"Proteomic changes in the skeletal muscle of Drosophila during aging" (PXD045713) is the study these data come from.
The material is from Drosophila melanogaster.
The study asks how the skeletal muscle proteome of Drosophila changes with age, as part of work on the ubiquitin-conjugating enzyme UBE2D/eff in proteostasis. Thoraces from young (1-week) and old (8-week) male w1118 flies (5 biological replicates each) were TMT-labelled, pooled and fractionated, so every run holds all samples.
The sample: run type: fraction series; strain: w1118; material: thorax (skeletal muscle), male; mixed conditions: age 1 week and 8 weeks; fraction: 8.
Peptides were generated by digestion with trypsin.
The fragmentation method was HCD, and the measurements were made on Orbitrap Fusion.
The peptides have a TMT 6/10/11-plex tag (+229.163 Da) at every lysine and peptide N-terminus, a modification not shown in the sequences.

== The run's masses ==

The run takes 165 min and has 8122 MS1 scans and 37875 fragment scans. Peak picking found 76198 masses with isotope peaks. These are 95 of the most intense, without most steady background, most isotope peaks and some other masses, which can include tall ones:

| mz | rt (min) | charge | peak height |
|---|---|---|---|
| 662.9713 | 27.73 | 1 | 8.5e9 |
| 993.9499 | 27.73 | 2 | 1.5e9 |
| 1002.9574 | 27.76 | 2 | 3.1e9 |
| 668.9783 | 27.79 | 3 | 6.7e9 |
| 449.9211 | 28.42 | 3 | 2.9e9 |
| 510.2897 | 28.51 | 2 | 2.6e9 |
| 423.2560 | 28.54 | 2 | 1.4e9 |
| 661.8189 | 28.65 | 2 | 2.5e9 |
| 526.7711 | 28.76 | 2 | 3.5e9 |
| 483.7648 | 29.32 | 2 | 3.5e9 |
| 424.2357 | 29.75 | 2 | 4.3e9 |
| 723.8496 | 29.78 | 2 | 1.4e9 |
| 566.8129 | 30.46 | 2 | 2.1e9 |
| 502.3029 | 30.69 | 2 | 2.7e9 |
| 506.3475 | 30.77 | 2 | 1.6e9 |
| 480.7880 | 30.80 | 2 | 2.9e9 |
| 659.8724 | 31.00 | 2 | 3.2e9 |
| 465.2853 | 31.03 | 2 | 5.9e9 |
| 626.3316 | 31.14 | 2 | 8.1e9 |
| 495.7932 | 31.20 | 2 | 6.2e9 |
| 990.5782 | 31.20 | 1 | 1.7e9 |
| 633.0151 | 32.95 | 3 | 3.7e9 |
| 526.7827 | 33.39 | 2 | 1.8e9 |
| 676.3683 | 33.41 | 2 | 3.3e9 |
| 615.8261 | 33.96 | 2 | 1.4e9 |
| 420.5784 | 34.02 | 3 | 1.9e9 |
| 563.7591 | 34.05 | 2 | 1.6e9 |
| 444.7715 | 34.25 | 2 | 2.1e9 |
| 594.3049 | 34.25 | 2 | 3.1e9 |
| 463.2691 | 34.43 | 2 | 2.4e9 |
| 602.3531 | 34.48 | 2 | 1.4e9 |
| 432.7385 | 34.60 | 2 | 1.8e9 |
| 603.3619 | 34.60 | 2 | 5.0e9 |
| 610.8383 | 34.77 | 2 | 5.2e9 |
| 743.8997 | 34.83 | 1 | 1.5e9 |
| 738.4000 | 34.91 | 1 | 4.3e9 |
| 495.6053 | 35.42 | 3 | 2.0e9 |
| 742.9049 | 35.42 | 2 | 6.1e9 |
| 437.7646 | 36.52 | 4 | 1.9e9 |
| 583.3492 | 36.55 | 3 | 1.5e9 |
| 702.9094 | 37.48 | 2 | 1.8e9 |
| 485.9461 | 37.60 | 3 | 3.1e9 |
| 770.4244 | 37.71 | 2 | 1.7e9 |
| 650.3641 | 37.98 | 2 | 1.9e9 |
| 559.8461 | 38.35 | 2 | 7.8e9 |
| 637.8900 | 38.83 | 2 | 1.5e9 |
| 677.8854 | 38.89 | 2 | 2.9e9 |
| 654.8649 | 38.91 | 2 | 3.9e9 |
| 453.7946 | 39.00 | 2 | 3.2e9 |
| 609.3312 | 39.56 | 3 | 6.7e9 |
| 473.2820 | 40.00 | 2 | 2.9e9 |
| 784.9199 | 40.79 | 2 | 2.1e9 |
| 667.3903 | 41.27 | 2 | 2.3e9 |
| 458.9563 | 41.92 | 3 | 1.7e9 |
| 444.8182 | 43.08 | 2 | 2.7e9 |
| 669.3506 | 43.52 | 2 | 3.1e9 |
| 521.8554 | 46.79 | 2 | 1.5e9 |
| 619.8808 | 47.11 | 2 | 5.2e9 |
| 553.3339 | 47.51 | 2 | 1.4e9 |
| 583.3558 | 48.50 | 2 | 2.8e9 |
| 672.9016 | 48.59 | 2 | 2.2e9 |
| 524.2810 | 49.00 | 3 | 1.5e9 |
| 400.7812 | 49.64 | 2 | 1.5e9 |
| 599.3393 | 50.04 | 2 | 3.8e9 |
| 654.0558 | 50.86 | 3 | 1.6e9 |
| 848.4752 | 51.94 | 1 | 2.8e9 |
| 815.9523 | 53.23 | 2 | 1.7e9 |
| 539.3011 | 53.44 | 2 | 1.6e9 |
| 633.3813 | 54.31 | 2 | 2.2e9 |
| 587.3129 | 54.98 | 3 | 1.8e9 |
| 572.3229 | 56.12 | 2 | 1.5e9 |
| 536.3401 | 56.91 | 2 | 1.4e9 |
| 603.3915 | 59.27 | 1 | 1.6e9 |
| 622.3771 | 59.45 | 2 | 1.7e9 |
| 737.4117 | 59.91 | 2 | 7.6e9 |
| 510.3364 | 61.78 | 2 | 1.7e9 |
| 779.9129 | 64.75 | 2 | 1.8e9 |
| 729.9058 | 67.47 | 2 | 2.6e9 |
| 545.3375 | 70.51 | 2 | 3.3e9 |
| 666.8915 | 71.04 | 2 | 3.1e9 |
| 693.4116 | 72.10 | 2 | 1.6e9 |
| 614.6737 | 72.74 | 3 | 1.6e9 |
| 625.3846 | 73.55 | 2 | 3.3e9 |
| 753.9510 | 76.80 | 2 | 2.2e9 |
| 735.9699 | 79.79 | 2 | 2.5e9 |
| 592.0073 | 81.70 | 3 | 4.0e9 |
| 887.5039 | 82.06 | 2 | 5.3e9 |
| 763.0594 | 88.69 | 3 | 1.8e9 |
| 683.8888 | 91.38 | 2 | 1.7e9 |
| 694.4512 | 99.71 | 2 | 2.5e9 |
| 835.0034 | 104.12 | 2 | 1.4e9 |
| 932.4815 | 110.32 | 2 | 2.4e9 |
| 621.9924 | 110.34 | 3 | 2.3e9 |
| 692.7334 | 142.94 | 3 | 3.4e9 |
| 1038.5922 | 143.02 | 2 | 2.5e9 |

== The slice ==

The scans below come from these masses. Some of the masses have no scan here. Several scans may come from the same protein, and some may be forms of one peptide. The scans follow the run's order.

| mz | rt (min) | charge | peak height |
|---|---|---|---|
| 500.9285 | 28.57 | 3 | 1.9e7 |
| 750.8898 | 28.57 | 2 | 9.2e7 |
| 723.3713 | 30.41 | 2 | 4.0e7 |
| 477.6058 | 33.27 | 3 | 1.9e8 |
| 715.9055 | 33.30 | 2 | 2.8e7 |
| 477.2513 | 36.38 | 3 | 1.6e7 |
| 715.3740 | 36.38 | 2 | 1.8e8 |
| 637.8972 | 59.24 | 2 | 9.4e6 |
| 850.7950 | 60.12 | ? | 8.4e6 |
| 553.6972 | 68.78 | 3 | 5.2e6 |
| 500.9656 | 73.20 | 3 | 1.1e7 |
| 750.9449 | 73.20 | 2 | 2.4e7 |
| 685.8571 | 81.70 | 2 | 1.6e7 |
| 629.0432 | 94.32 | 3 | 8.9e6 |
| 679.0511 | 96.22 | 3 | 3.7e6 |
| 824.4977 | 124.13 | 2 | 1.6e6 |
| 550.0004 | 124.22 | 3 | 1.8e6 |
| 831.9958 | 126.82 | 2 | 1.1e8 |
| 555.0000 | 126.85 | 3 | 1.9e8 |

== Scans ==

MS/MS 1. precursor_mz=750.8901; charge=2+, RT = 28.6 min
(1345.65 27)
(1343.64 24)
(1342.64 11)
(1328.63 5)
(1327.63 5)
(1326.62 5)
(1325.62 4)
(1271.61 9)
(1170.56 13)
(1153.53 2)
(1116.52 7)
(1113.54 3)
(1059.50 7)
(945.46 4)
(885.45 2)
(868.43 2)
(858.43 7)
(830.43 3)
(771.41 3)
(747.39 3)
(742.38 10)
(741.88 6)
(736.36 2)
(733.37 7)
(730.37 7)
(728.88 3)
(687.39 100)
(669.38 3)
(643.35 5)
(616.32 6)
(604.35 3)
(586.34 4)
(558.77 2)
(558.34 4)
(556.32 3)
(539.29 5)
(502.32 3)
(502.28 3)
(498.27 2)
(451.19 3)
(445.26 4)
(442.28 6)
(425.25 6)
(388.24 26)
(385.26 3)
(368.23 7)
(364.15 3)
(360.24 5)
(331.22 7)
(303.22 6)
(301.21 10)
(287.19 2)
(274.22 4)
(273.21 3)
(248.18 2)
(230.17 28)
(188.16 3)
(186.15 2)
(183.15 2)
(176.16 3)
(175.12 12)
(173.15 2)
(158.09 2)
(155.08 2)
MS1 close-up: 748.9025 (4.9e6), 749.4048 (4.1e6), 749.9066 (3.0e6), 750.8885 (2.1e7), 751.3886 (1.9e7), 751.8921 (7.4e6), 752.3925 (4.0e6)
Top hit: TGGGNNQSNGPLR [very strong, 99%]
Fragment annotation: y1-NH3 158.09, y1 175.12, whole tag 230.17, a1 303.22, b1 331.22, a2 360.24, y3-NH3 368.23, y3 385.26, b2 388.24, y4-NH3 425.25, y4 442.28, b3 445.26, b4 502.28, y5-NH3 539.29, y5 556.32, b5 616.32, y6 643.35, b6 730.37, prec-H2O++ 741.88, prec-NH3++ 742.38, y7 771.41, a7 830.43, b7 858.43, y8-NH3 868.43, y8 885.45, b8 945.46, b9 1059.50, y11 1113.54, b10 1116.52, y12-NH3 1153.53, y12 1170.56

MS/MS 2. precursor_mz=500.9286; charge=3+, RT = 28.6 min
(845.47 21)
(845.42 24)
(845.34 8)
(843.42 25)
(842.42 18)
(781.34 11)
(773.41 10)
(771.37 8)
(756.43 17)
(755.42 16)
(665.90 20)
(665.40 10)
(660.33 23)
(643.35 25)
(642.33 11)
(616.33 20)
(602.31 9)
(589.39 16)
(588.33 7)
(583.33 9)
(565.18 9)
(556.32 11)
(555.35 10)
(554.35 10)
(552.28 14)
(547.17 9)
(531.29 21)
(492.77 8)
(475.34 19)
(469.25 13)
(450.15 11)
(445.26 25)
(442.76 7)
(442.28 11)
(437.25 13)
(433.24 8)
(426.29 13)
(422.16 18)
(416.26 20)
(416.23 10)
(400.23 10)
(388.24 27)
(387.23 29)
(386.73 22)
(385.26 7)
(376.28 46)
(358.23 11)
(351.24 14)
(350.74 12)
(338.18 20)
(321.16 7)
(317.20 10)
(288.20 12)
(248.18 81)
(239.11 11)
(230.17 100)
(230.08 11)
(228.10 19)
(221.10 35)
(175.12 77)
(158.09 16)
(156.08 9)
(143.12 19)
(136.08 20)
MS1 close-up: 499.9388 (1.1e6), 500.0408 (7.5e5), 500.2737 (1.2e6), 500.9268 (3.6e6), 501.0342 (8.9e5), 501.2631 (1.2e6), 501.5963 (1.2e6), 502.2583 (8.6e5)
Same neutral mass as scan 1, at another charge and at about the same time. Shared peaks include that scan's b2, b3, b5, y1, y3, y4, y5 and y6.
Top hit: TGGGNNQSNGPLR [very strong, 99%]
Fragment annotation: y1-NH3 158.09, y1 175.12, whole tag 230.17, y2 288.20, y3 385.26, b2 388.24, y4 442.28, b3 445.26, y5 556.32, a5 588.33, b5 616.33, y6 643.35

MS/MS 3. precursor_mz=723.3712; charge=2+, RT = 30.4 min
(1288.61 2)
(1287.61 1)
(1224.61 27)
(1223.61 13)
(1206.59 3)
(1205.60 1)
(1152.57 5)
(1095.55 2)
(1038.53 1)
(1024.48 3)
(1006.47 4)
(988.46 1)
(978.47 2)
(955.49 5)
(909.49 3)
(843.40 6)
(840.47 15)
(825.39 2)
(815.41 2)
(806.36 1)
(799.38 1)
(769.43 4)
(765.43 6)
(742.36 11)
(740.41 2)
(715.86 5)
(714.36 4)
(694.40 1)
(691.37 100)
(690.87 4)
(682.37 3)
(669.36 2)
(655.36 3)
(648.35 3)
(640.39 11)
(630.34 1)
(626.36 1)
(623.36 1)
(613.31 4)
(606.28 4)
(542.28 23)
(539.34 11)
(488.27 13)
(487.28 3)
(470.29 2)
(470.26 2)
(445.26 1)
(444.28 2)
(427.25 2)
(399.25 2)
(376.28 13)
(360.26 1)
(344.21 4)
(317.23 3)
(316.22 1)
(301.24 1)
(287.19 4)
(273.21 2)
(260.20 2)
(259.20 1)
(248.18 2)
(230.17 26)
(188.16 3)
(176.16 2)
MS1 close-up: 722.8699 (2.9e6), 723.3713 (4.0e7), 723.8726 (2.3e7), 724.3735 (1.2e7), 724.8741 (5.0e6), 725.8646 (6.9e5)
Top hit: GGM[Oxidation]DAETYK [very strong, 99%]
Fragment annotation: whole tag 230.17, a1 259.20, b1 287.19, a2 316.22, b2 344.21, y1 376.28, b3-CH4SO 427.25, y2 539.34, b4-CH4SO 542.28, b4 606.28, b5-CH4SO 613.31, y3-NH3 623.36, y3 640.39, prec-CH4SO++ 691.37, prec-H2O++ 714.36, b6-CH4SO 742.36, y4 769.43, b6 806.36, y5 840.47, b7-CH4SO 843.40, y6 955.49, b8-CH4SO 1006.47, y7-CH4SO 1038.53, y8-CH4SO 1095.55

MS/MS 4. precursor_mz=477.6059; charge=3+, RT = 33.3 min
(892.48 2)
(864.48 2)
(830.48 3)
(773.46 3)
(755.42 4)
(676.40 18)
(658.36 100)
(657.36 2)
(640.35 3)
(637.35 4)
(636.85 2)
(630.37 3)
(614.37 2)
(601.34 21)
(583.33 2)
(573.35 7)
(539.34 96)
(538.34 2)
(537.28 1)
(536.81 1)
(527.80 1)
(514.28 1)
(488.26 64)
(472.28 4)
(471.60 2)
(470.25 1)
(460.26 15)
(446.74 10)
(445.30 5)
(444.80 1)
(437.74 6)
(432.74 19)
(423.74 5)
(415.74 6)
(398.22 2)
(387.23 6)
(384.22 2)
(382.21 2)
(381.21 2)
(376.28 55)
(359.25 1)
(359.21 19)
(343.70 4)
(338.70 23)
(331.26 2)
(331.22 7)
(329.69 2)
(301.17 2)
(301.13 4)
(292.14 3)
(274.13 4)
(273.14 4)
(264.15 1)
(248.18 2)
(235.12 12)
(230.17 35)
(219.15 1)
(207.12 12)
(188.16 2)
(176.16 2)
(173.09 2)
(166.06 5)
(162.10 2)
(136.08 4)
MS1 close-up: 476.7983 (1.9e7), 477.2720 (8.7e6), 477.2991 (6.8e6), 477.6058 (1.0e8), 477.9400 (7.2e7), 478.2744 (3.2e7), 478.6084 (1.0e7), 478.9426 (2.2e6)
Top hit: EELGPHYK [very strong, 99%]
Fragment annotation: immonium Y 136.08, PH-CO internal 207.12, whole tag 230.17, PH internal 235.12, HY-CO internal 273.14, GPH internal 292.14, HY internal 301.13, a1 331.22, y3++ 338.70, b1 359.21, y1-NH3 359.25, y1 376.28, y4++ 387.23, y5++ 415.74, b6-H2O++ 437.74, b6++ 446.74, a2 460.26, b2-H2O 470.25, prec-H2O+++ 471.60, y6++ 472.28, b2 488.26, y7-H2O++ 527.80, y7++ 536.81, y2 539.34, a3 573.35, b3-H2O 583.33, b3 601.34, a4 630.37, b4-H2O 640.35, b4 658.36, y3 676.40, b5 755.42, y4 773.46, y5 830.48, a6 864.48, b6 892.48

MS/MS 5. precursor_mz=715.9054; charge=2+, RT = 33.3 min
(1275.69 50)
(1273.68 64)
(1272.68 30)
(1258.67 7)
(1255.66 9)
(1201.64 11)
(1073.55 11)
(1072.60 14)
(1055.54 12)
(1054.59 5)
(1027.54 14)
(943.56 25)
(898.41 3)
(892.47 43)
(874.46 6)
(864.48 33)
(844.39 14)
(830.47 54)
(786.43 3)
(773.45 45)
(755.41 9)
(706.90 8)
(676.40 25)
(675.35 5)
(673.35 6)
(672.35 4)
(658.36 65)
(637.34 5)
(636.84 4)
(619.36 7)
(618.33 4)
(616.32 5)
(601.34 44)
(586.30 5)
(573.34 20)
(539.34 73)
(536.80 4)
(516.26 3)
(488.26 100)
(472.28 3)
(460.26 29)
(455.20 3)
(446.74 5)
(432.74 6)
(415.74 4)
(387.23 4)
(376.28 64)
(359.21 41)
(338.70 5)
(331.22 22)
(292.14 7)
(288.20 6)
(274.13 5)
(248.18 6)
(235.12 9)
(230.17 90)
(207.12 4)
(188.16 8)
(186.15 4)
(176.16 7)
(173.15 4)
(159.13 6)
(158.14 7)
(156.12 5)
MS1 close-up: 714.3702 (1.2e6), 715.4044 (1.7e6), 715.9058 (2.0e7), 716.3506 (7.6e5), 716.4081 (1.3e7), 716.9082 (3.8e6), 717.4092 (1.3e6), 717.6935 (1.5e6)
The same neutral mass as scan 4, at another charge and at about the same time. The peaks in common include that scan's y2, y3, y4, y4++, y5, y5++, y6++ and y7++.
Top hit: EELGPHYK [very strong, 99%]
Fragment annotation: PH-CO internal 207.12, whole tag 230.17, PH internal 235.12, GPH internal 292.14, a1 331.22, b1 359.21, y1 376.28, y4++ 387.23, y5++ 415.74, b6++ 446.74, GPHY internal 455.20, a2 460.26, y6++ 472.28, b2 488.26, y7++ 536.80, y2 539.34, a3 573.34, b3 601.34, b4 658.36, y3 676.40, prec-H2O++ 706.90, b5 755.41, y4 773.45, y5 830.47, a6 864.48, b6-H2O 874.46, b6 892.47, y6 943.56, a7 1027.54, y7-H2O 1054.59, b7 1055.54, y7 1072.60

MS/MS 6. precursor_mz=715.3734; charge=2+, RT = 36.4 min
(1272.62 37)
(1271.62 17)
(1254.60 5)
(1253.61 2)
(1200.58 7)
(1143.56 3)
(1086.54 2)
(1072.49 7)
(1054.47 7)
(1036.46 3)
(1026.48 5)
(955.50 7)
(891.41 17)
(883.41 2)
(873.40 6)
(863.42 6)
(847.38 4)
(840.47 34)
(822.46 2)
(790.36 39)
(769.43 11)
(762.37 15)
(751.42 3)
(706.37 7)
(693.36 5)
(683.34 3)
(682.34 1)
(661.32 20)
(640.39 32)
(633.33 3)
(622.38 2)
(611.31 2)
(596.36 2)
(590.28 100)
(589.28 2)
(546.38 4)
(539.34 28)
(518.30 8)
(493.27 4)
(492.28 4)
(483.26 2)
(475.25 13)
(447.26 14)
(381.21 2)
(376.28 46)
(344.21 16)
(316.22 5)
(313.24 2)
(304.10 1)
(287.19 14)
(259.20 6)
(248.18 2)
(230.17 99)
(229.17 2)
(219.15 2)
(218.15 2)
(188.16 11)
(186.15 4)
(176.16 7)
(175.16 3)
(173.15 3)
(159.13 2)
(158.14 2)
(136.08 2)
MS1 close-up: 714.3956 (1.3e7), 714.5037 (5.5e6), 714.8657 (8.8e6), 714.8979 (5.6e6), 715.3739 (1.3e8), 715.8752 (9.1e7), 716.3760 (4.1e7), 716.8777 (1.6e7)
Relative to scan 3, the neutral mass is about 16.00 Da lighter. Recurring here: scan 3's b1, b2, y1, y2, y3, y4, y5 and y6. Moved by the same mass: that scan's b4 to 590.28, b6 to 790.36.
Top hit: GGMDAETYK [very strong, 99%]
Fragment annotation: immonium Y 136.08, whole tag 230.17, a1 259.20, b1 287.19, GMD internal 304.10, a2 316.22, b2 344.21, y1 376.28, a3 447.26, b3 475.25, y2 539.34, b4 590.28, y3-H2O 622.38, a5 633.33, y3 640.39, b5 661.32, prec-H2O++ 706.37, y4-H2O 751.42, a6 762.37, y4 769.43, b6 790.36, y5-H2O 822.46, y5 840.47, a7 863.42, b7-H2O 873.40, b7 891.41, y6 955.50, a8 1026.48, b8-H2O 1036.46, b8 1054.47, y7 1086.54, y8 1143.56

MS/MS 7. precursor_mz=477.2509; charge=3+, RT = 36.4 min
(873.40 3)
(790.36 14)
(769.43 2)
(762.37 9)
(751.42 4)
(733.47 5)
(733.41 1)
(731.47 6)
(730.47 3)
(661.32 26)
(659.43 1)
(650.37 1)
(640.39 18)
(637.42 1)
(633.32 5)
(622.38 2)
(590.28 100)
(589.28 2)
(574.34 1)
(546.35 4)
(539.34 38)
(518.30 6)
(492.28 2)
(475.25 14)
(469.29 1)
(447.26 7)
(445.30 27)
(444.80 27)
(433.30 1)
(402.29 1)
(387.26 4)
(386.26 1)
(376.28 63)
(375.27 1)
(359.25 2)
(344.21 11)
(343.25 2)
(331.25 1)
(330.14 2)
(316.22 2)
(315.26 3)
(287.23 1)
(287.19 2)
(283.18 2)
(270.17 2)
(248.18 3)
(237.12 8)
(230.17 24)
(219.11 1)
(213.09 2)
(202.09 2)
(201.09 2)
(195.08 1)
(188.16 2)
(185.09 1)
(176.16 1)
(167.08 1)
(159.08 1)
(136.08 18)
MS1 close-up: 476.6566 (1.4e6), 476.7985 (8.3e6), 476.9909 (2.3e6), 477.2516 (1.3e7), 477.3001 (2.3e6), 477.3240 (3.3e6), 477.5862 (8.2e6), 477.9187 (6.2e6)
The same neutral mass as scan 6, in a different charge state and at about the same time. Shared peaks include that scan's b3, b4, b5, b6, y1, y2, y3 and y4.
Top hit: GGMDAETYK [very strong, 99%]
Fragment annotation: immonium Y 136.08, AE internal 201.09, whole tag 230.17, y2++ 270.17, b1 287.19, a2 316.22, b2 344.21, y1-NH3 359.25, y1 376.28, a3 447.26, b3 475.25, y2 539.34, b4 590.28, y3-H2O 622.38, a5 633.32, y3 640.39, b5 661.32, y4-H2O 751.42, a6 762.37, y4 769.43, b6 790.36, b7-H2O 873.40

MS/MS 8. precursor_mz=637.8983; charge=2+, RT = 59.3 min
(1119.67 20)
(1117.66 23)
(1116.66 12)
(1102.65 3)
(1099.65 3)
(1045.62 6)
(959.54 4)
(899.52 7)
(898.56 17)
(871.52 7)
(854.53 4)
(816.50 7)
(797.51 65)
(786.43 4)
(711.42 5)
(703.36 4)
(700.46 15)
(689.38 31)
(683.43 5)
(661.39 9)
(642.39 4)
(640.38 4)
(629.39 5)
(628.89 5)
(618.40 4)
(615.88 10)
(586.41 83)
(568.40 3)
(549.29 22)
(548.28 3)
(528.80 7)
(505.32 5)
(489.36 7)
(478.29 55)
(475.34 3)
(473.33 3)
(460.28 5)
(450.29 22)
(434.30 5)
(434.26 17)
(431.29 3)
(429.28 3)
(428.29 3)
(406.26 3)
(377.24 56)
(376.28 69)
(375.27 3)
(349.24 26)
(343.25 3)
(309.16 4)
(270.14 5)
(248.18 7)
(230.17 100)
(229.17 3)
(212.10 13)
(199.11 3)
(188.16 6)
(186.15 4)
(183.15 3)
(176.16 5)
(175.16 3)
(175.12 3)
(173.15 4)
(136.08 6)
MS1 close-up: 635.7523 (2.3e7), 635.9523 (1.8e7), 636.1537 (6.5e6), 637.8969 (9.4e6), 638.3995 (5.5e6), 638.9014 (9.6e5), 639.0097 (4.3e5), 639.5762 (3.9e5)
Top hit: FTPNPIK [very strong, 99%]
Fragment annotation: TP internal 199.11, PN internal 212.10, whole tag 230.17, PNP internal 309.16, a1 349.24, y1 376.28, b1 377.24, a2 450.29, b2-H2O 460.28, b2 478.29, y2 489.36, y3-H2O 568.40, y3 586.41, prec-H2O++ 628.89, prec-NH3++ 629.39, a4 661.39, y4-NH3 683.43, b4 689.38, y4 700.46, b5 786.43, y5 797.51, a6 871.52, y6 898.56, b6 899.52

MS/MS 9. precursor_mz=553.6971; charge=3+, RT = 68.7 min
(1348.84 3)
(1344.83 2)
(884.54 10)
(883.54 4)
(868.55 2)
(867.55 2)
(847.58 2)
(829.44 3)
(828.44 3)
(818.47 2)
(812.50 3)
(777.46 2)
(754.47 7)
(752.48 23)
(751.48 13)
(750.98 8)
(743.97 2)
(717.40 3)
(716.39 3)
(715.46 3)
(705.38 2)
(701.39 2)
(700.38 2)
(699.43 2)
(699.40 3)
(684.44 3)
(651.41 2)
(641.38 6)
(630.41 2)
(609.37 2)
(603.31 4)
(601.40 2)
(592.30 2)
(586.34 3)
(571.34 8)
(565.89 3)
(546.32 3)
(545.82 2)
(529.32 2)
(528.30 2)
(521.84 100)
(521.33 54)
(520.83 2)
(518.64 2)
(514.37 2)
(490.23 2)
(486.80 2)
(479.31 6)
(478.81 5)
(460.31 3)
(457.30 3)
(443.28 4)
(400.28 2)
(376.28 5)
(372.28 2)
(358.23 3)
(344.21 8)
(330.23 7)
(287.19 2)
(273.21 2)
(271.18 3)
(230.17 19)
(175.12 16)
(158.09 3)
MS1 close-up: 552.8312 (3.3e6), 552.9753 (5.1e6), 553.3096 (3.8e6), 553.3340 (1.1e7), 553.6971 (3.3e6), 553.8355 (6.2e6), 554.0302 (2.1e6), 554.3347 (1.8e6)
Top hit: GIEGLINKK [strong, 90%]
Fragment annotation: whole tag 230.17, b1 287.19, a2 372.28, y1 376.28, b2 400.28, b3 529.32, y6++ 565.89, b4 586.34, y7++ 630.41, b5 699.43, b6 812.50, y3 847.58
Apparently also in the isolation window: QM[Oxidation]SLLLR [z=2] - y1 175.12, y4 514.37, b3 592.30, y5 601.40, b4 705.38, b5 818.47

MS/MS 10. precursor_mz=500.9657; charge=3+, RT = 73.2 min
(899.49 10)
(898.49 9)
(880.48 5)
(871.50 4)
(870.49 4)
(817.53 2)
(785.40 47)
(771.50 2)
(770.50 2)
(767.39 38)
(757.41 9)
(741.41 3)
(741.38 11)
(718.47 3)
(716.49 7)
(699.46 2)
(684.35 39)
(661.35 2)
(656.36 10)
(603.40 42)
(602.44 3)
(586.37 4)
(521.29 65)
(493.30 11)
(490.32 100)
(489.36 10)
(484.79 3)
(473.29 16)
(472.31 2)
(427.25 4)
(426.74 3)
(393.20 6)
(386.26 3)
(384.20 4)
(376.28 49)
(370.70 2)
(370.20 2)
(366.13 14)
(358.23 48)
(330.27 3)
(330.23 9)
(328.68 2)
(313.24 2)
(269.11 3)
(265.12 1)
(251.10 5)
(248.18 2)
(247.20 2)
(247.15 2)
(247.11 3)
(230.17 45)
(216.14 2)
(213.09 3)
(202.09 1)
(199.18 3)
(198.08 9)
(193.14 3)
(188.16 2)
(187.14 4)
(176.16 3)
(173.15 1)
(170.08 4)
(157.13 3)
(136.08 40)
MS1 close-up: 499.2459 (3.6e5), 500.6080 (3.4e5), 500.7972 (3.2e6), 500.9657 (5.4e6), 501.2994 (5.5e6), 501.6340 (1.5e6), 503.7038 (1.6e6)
Top hit: QYYTLLNK [very strong, 99%]
Fragment annotation: immonium Y 136.08, whole tag 230.17, YT-H2O internal 247.11, YT internal 265.12, a1 330.23, b1 358.23, y1 376.28, y2-H2O 472.31, y2-NH3 473.29, y2 490.32, a2 493.30, b2 521.29, y3-NH3 586.37, y3 603.40, a3 656.36, b3 684.35, y4-NH3 699.46, y4 716.49, a4 757.41, b4-H2O 767.39, b4 785.40, y5 817.53, a5 870.49, b5-H2O 880.48, b5 898.49, b5 M+1 899.49

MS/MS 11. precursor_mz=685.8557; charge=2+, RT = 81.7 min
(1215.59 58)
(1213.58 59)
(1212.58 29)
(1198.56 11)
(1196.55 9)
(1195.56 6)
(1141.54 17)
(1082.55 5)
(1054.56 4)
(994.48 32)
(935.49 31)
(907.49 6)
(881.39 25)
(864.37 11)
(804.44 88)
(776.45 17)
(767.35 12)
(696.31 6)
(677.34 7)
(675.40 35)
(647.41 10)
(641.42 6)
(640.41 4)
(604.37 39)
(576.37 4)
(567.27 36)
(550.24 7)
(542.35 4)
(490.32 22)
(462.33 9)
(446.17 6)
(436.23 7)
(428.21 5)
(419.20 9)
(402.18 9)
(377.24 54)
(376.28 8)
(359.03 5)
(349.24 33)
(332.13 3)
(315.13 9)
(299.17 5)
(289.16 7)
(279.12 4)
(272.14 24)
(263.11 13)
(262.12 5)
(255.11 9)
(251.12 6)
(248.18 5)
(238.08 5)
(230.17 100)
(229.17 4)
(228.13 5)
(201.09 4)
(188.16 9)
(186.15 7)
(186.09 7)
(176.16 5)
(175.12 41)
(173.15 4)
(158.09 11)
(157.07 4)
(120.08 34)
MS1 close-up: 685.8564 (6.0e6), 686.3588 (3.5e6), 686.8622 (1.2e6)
Top hit: FINAEMFNR [very strong, 99%]
Fragment annotation: immonium F 120.08, y1-NH3 158.09, y1 175.12, NA internal 186.09, AE internal 201.09, IN internal 228.13, whole tag 230.17, MF-CO internal 251.12, FN internal 262.12, y2-NH3 272.14, MF internal 279.12, y2 289.16, INA internal 299.17, NAE internal 315.13, AEM internal 332.13, a1 349.24, b1 377.24, y3-NH3 419.20, INAE internal 428.21, y3 436.23, NAEM internal 446.17, a2 462.33, b2 490.32, y4-NH3 550.24, y4 567.27, a3 576.37, b3 604.37, a4 647.41, b4 675.40, prec-NH3++ 677.34, y5 696.31, y6 767.35, a5 776.45, b5 804.44, y7-NH3 864.37, y7 881.39, a6 907.49, b6 935.49, y8 994.48, a7 1054.56, b7 1082.55

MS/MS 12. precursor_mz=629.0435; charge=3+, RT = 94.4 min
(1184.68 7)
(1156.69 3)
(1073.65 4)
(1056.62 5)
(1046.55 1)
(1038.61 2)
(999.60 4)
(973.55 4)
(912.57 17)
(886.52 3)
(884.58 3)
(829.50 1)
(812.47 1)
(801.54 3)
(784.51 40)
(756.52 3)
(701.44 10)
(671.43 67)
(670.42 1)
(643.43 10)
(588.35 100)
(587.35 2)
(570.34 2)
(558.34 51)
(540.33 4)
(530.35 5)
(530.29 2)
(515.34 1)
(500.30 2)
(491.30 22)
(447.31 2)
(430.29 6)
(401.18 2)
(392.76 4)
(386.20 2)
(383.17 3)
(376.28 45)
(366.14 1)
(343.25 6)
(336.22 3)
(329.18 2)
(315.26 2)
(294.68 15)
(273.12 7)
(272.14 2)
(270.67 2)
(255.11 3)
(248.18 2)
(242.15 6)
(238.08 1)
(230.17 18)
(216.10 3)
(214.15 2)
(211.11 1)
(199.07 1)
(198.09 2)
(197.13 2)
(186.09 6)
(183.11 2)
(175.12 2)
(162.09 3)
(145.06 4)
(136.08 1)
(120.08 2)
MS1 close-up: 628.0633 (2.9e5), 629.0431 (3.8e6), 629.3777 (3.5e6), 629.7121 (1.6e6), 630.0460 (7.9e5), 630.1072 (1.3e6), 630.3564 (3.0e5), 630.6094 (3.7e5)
Top hit: LSQILQSGQLPDK [very strong, 99%]
Fragment annotation: SG internal 145.06, GQ internal 186.09, SQ-H2O internal 198.09, QI-CO internal 214.15, SQ internal 216.10, whole tag 230.17, QI internal 242.15, QSG-H2O internal 255.11, QSG internal 273.12, y3++ 294.68, a1 315.26, SQI internal 329.18, b1 343.25, y1 376.28, LQSG internal 386.20, QSGQ internal 401.18, b2 430.29, y2 491.30, a3 530.35, b3-H2O 540.33, b3 558.34, y3-H2O 570.34, y3 588.35, a4 643.43, b4 671.43, y4 701.44, a5 756.52, b5 784.51, y5-NH3 812.47, y5 829.50, a6 884.58, y6 886.52, b6 912.57, y7 973.55, b7 999.60, b8-H2O 1038.61, b8 1056.62, a9 1156.69, b9 1184.68

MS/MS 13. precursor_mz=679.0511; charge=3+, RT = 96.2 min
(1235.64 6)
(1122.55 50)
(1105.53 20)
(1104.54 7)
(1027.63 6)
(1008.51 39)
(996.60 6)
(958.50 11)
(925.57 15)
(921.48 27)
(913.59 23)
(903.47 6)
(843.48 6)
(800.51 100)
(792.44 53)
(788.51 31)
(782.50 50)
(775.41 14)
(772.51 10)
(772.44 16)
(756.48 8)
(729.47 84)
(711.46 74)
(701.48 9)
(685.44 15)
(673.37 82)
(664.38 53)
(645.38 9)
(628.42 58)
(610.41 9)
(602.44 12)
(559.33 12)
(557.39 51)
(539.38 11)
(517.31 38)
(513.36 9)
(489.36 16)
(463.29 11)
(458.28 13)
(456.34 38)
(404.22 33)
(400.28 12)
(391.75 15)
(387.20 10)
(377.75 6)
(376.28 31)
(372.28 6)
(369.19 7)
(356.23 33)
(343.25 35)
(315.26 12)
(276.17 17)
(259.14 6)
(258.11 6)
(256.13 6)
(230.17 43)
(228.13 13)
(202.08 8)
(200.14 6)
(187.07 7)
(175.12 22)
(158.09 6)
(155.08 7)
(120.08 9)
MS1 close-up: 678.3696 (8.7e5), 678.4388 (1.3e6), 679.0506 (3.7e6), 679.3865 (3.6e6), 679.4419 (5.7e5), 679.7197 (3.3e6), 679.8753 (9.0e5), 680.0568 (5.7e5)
Top hit: ILTATAINSEQFIQTR [very strong, 99%]
Fragment annotation: immonium F 120.08, y1-NH3 158.09, y1 175.12, IN-CO internal 200.14, NS internal 202.08, IN internal 228.13, whole tag 230.17, EQ internal 258.11, y2-NH3 259.14, y2 276.17, a1 315.26, b1 343.25, y3-NH3 387.20, y3 404.22, b2 456.34, y4 517.31, b3-H2O 539.38, b3 557.39, b4-H2O 610.41, b4 628.42, y5 664.38, prec-NH3+++ 673.37, a5 701.48, b5-H2O 711.46, b5 729.47, a6 772.51, y6-NH3 775.41, b6-H2O 782.50, y6 792.44, b6 800.51, y7-H2O 903.47, b7 913.59, y7 921.48, y8 1008.51, b8 1027.63, y9-H2O 1104.54, y9-NH3 1105.53, y9 1122.55, y10 1235.64

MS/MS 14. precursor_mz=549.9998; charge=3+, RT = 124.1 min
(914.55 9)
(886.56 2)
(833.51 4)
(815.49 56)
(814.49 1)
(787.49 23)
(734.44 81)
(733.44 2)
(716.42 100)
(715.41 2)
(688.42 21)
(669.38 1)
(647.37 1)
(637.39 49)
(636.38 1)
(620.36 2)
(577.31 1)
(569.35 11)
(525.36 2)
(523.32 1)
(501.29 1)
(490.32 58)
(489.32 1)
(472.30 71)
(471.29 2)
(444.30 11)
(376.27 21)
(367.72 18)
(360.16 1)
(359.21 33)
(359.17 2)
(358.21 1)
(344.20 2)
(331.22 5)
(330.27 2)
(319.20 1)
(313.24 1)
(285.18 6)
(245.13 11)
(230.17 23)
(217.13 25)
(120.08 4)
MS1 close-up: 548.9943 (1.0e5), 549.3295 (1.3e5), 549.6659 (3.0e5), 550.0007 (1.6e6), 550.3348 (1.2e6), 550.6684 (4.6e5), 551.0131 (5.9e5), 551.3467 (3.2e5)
Top hit: EIPFVVPFNK [very strong, 99%]
Fragment annotation: immonium F 120.08, PF-CO internal 217.13, whole tag 230.17, PF internal 245.13, y3++ 319.20, a1 331.22, PFV internal 344.20, IPF internal 358.21, PFN internal 359.17, b1 359.21, y4++ 367.72, y1 376.27, a2 444.30, b2 472.30, y2 490.32, b3 569.35, y3-NH3 620.36, y3 637.39, a4 688.42, b4 716.42, y4 734.44, a5 787.49, b5 815.49, y5 833.51, a6 886.56, b6 914.55

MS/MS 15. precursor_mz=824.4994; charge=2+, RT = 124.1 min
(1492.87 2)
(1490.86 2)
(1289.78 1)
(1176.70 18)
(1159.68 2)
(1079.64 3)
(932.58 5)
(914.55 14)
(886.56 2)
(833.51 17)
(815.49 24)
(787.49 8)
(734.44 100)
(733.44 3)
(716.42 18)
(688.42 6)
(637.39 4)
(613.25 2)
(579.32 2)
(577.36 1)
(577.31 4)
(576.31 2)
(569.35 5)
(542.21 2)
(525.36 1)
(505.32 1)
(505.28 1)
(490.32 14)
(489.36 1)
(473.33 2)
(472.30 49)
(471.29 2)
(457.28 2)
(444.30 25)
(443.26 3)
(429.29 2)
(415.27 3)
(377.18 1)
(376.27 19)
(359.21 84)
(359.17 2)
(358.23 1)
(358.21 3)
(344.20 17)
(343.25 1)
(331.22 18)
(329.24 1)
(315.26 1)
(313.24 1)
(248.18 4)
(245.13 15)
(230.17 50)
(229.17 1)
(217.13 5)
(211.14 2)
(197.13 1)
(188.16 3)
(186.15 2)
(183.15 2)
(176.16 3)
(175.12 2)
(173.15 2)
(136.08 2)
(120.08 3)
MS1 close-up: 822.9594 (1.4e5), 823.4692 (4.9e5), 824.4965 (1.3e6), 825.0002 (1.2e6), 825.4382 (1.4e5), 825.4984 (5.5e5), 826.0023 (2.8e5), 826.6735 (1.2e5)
The same neutral mass as scan 14, in a different charge state and at about the same time. The peaks in common include scan 14's b4, b5, b6, y1, y2, y3, y4 and y5.
Top hit: EIPFVVPFNK [very strong, 99%]
Fragment annotation: immonium F 120.08, IP-CO internal 183.15, VP internal 197.13, IP internal 211.14, PF-CO internal 217.13, whole tag 230.17, PF internal 245.13, a1 331.22, PFV internal 344.20, PFN internal 359.17, b1 359.21, y1 376.27, PFVV internal 443.26, a2 444.30, IPFV internal 457.28, b2 472.30, y2 490.32, b3 569.35, y3 637.39, a4 688.42, b4 716.42, y4 734.44, a5 787.49, b5 815.49, y5 833.51, a6 886.56, b6 914.55, y6 932.58, y7 1079.64, y8-NH3 1159.68, y8 1176.70, y9 1289.78

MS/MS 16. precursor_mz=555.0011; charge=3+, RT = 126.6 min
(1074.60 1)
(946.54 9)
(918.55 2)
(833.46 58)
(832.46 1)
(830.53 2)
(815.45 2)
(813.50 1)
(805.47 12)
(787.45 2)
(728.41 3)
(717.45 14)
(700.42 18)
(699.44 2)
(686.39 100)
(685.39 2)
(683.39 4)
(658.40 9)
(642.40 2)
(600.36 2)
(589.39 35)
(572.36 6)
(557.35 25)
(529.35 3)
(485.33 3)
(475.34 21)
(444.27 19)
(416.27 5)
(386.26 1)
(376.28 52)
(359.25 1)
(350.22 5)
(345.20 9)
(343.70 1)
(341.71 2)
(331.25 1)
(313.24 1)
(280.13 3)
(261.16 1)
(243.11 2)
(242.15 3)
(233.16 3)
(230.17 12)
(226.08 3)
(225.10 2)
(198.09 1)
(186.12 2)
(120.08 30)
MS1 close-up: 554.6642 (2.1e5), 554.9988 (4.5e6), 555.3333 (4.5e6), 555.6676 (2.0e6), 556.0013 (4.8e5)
Top hit: DVLEFLQNVK [very strong, 99%]
Fragment annotation: immonium F 120.08, whole tag 230.17, FL-CO internal 233.16, LQ internal 242.15, QN internal 243.11, FL internal 261.16, b1 345.20, y1-NH3 359.25, y1 376.28, a2 416.27, b2 444.27, y2 475.34, a3 529.35, b3 557.35, y3-NH3 572.36, y3 589.39, a4 658.40, b4 686.39, y4-H2O 699.44, y4-NH3 700.42, y4 717.45, a5 805.47, y5-NH3 813.50, b5-H2O 815.45, y5 830.53, b5 833.46, a6 918.55, b6 946.54, b7 1074.60

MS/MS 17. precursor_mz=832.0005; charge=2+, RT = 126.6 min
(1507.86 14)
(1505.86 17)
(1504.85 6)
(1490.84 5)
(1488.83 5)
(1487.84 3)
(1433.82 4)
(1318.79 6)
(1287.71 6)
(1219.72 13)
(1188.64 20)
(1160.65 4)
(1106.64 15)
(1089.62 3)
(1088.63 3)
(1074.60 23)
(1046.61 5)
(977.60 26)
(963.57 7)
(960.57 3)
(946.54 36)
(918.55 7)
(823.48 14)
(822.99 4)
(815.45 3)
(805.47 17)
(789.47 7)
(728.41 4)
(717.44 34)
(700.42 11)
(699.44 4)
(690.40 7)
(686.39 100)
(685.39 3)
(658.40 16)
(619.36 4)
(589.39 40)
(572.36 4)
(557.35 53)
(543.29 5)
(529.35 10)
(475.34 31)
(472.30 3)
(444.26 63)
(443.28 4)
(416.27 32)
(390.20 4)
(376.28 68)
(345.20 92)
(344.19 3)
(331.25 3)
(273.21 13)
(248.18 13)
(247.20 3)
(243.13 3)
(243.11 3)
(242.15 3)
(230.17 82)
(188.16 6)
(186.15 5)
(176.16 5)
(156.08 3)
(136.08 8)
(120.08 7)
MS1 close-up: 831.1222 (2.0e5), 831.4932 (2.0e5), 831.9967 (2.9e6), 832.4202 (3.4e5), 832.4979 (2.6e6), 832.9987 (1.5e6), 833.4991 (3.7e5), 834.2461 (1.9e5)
The same neutral mass as scan 16, in a different charge state and at about the same time. Shared peaks include scan 16's b3, b4, b6, b7, y1, y2, y3 and y4.
Top hit: DVLEFLQNVK [strong, 90%]
Fragment annotation: immonium F 120.08, whole tag 230.17, LQ internal 242.15, QN internal 243.11, LE internal 243.13, b1 345.20, y1 376.28, LEF internal 390.20, a2 416.27, b2 444.26, y2 475.34, a3 529.35, b3 557.35, y3-NH3 572.36, y3 589.39, a4 658.40, b4 686.39, y4-H2O 699.44, y4-NH3 700.42, y4 717.44, b5-H2O 815.45, prec-H2O++ 822.99, prec-NH3++ 823.48, a6 918.55, b6 946.54, y6-NH3 960.57, y6 977.60, a7 1046.61, b7 1074.60, y7-H2O 1088.63, y7-NH3 1089.62, y7 1106.64, a8 1160.65, b8 1188.64, y8 1219.72, b9 1287.71, y9 1318.79

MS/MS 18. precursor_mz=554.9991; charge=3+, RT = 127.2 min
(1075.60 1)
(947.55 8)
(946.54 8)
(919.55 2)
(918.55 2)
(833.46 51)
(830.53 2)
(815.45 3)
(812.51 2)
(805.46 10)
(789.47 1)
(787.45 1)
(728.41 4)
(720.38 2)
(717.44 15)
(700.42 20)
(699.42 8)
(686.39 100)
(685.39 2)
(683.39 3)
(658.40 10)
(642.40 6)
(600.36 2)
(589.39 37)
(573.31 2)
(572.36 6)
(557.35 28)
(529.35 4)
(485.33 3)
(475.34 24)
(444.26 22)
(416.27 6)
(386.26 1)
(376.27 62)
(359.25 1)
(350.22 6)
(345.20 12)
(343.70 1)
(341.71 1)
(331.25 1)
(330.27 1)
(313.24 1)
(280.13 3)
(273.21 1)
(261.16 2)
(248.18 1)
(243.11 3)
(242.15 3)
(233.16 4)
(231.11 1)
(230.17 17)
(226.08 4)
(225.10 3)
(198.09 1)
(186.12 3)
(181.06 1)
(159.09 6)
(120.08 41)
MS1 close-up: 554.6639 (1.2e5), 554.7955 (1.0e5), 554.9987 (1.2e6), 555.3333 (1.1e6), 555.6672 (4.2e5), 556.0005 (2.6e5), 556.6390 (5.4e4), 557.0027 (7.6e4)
The same precursor as scan 16. The peaks in common include scan 16's b4, b5, b6, y1, y2, y3, y4 and y5.
Top hit: DVLEFLQNVK [very strong, 99%]
Fragment annotation: immonium F 120.08, whole tag 230.17, FL-CO internal 233.16, LQ internal 242.15, QN internal 243.11, FL internal 261.16, b1 345.20, y1-NH3 359.25, y1 376.27, a2 416.27, b2 444.26, y2 475.34, a3 529.35, b3 557.35, y3-NH3 572.36, y3 589.39, a4 658.40, b4 686.39, y4-NH3 700.42, y4 717.44, a5 805.46, b5-H2O 815.45, y5 830.53, b5 833.46, a6 918.55, b6 946.54, b6 M+1 947.55

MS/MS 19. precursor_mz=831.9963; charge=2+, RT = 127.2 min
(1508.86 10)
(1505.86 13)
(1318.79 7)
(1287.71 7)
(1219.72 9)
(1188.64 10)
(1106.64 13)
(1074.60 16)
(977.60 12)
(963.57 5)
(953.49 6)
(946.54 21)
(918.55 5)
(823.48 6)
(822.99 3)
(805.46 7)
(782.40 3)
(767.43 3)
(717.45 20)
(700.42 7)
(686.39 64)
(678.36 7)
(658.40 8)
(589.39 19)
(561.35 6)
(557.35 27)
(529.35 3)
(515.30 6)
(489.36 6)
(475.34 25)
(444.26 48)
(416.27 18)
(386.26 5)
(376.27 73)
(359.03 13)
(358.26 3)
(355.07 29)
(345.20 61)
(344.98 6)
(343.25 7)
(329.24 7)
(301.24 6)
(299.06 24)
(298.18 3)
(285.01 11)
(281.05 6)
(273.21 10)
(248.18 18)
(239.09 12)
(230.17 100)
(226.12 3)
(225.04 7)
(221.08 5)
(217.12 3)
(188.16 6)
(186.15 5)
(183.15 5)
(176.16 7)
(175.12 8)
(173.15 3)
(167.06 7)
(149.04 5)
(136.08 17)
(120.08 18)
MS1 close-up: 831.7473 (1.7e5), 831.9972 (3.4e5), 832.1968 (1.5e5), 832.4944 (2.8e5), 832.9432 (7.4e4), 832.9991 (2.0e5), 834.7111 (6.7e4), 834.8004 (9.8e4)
Same neutral mass as scan 18, at another charge and at about the same time. The peaks in common include scan 18's b2, b3, b4, b6, y1, y2, y3 and y4.
Top hit: DVLEFLQNVK [very strong, 99%]
Fragment annotation: immonium F 120.08, whole tag 230.17, b1 345.20, y1-H2O 358.26, y1 376.27, a2 416.27, b2 444.26, y2 475.34, a3 529.35, b3 557.35, y3 589.39, a4 658.40, b4 686.39, y4-NH3 700.42, y4 717.45, prec-H2O++ 822.99, prec-NH3++ 823.48, a6 918.55, b6 946.54, y6 977.60, b7 1074.60, y7 1106.64, b8 1188.64, y8 1219.72, b9 1287.71, y9 1318.79

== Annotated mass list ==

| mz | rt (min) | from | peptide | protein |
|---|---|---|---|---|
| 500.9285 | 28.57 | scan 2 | TGGGNNQSNGPLR | rin |
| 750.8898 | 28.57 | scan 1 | TGGGNNQSNGPLR | rin |
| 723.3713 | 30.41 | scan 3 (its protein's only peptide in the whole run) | GGM[Oxidation]DAETYK | RH24570p (Q8IGG7) (rests on one peptide) |
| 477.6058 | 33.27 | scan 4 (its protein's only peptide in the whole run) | EELGPHYK | GstT4 (rests on one peptide) |
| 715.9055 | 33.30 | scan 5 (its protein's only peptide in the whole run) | EELGPHYK | GstT4 (rests on one peptide) |
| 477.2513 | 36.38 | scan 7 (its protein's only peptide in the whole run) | GGMDAETYK | RH24570p (Q8IGG7) (rests on one peptide) |
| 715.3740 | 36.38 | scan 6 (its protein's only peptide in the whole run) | GGMDAETYK | RH24570p (Q8IGG7) (rests on one peptide) |
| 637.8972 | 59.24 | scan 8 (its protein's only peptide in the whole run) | FTPNPIK | Dp (rests on one peptide) |
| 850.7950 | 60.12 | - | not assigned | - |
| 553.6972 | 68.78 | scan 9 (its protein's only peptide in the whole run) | GIEGLINKK | TORIP (rests on one peptide) |
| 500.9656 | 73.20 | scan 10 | QYYTLLNK | rin |
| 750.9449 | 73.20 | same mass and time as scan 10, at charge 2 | QYYTLLNK | rin |
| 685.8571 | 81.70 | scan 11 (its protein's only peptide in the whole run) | FINAEMFNR | Dip-C (rests on one peptide) |
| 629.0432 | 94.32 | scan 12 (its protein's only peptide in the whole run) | LSQILQSGQLPDK | U2A (rests on one peptide) |
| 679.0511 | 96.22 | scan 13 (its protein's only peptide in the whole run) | ILTATAINSEQFIQTR | promL (rests on one peptide) |
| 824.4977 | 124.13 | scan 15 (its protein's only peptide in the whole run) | EIPFVVPFNK | Ubiquitin-protein ligase E3C (Q9W196) (rests on one peptide) |
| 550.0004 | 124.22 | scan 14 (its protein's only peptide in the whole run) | EIPFVVPFNK | Ubiquitin-protein ligase E3C (Q9W196) (rests on one peptide) |
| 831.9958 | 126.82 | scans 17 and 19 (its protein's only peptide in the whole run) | DVLEFLQNVK | alpha-Est7 (rests on one peptide) |
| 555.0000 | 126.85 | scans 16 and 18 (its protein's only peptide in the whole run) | DVLEFLQNVK | alpha-Est7 (rests on one peptide) |

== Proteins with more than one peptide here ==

- Scans 1, 2 and 10: 2 peptides of Rasputin (rin, Q9NH72). These scans cover residues 23-30 and 663-675 of its 690 residues.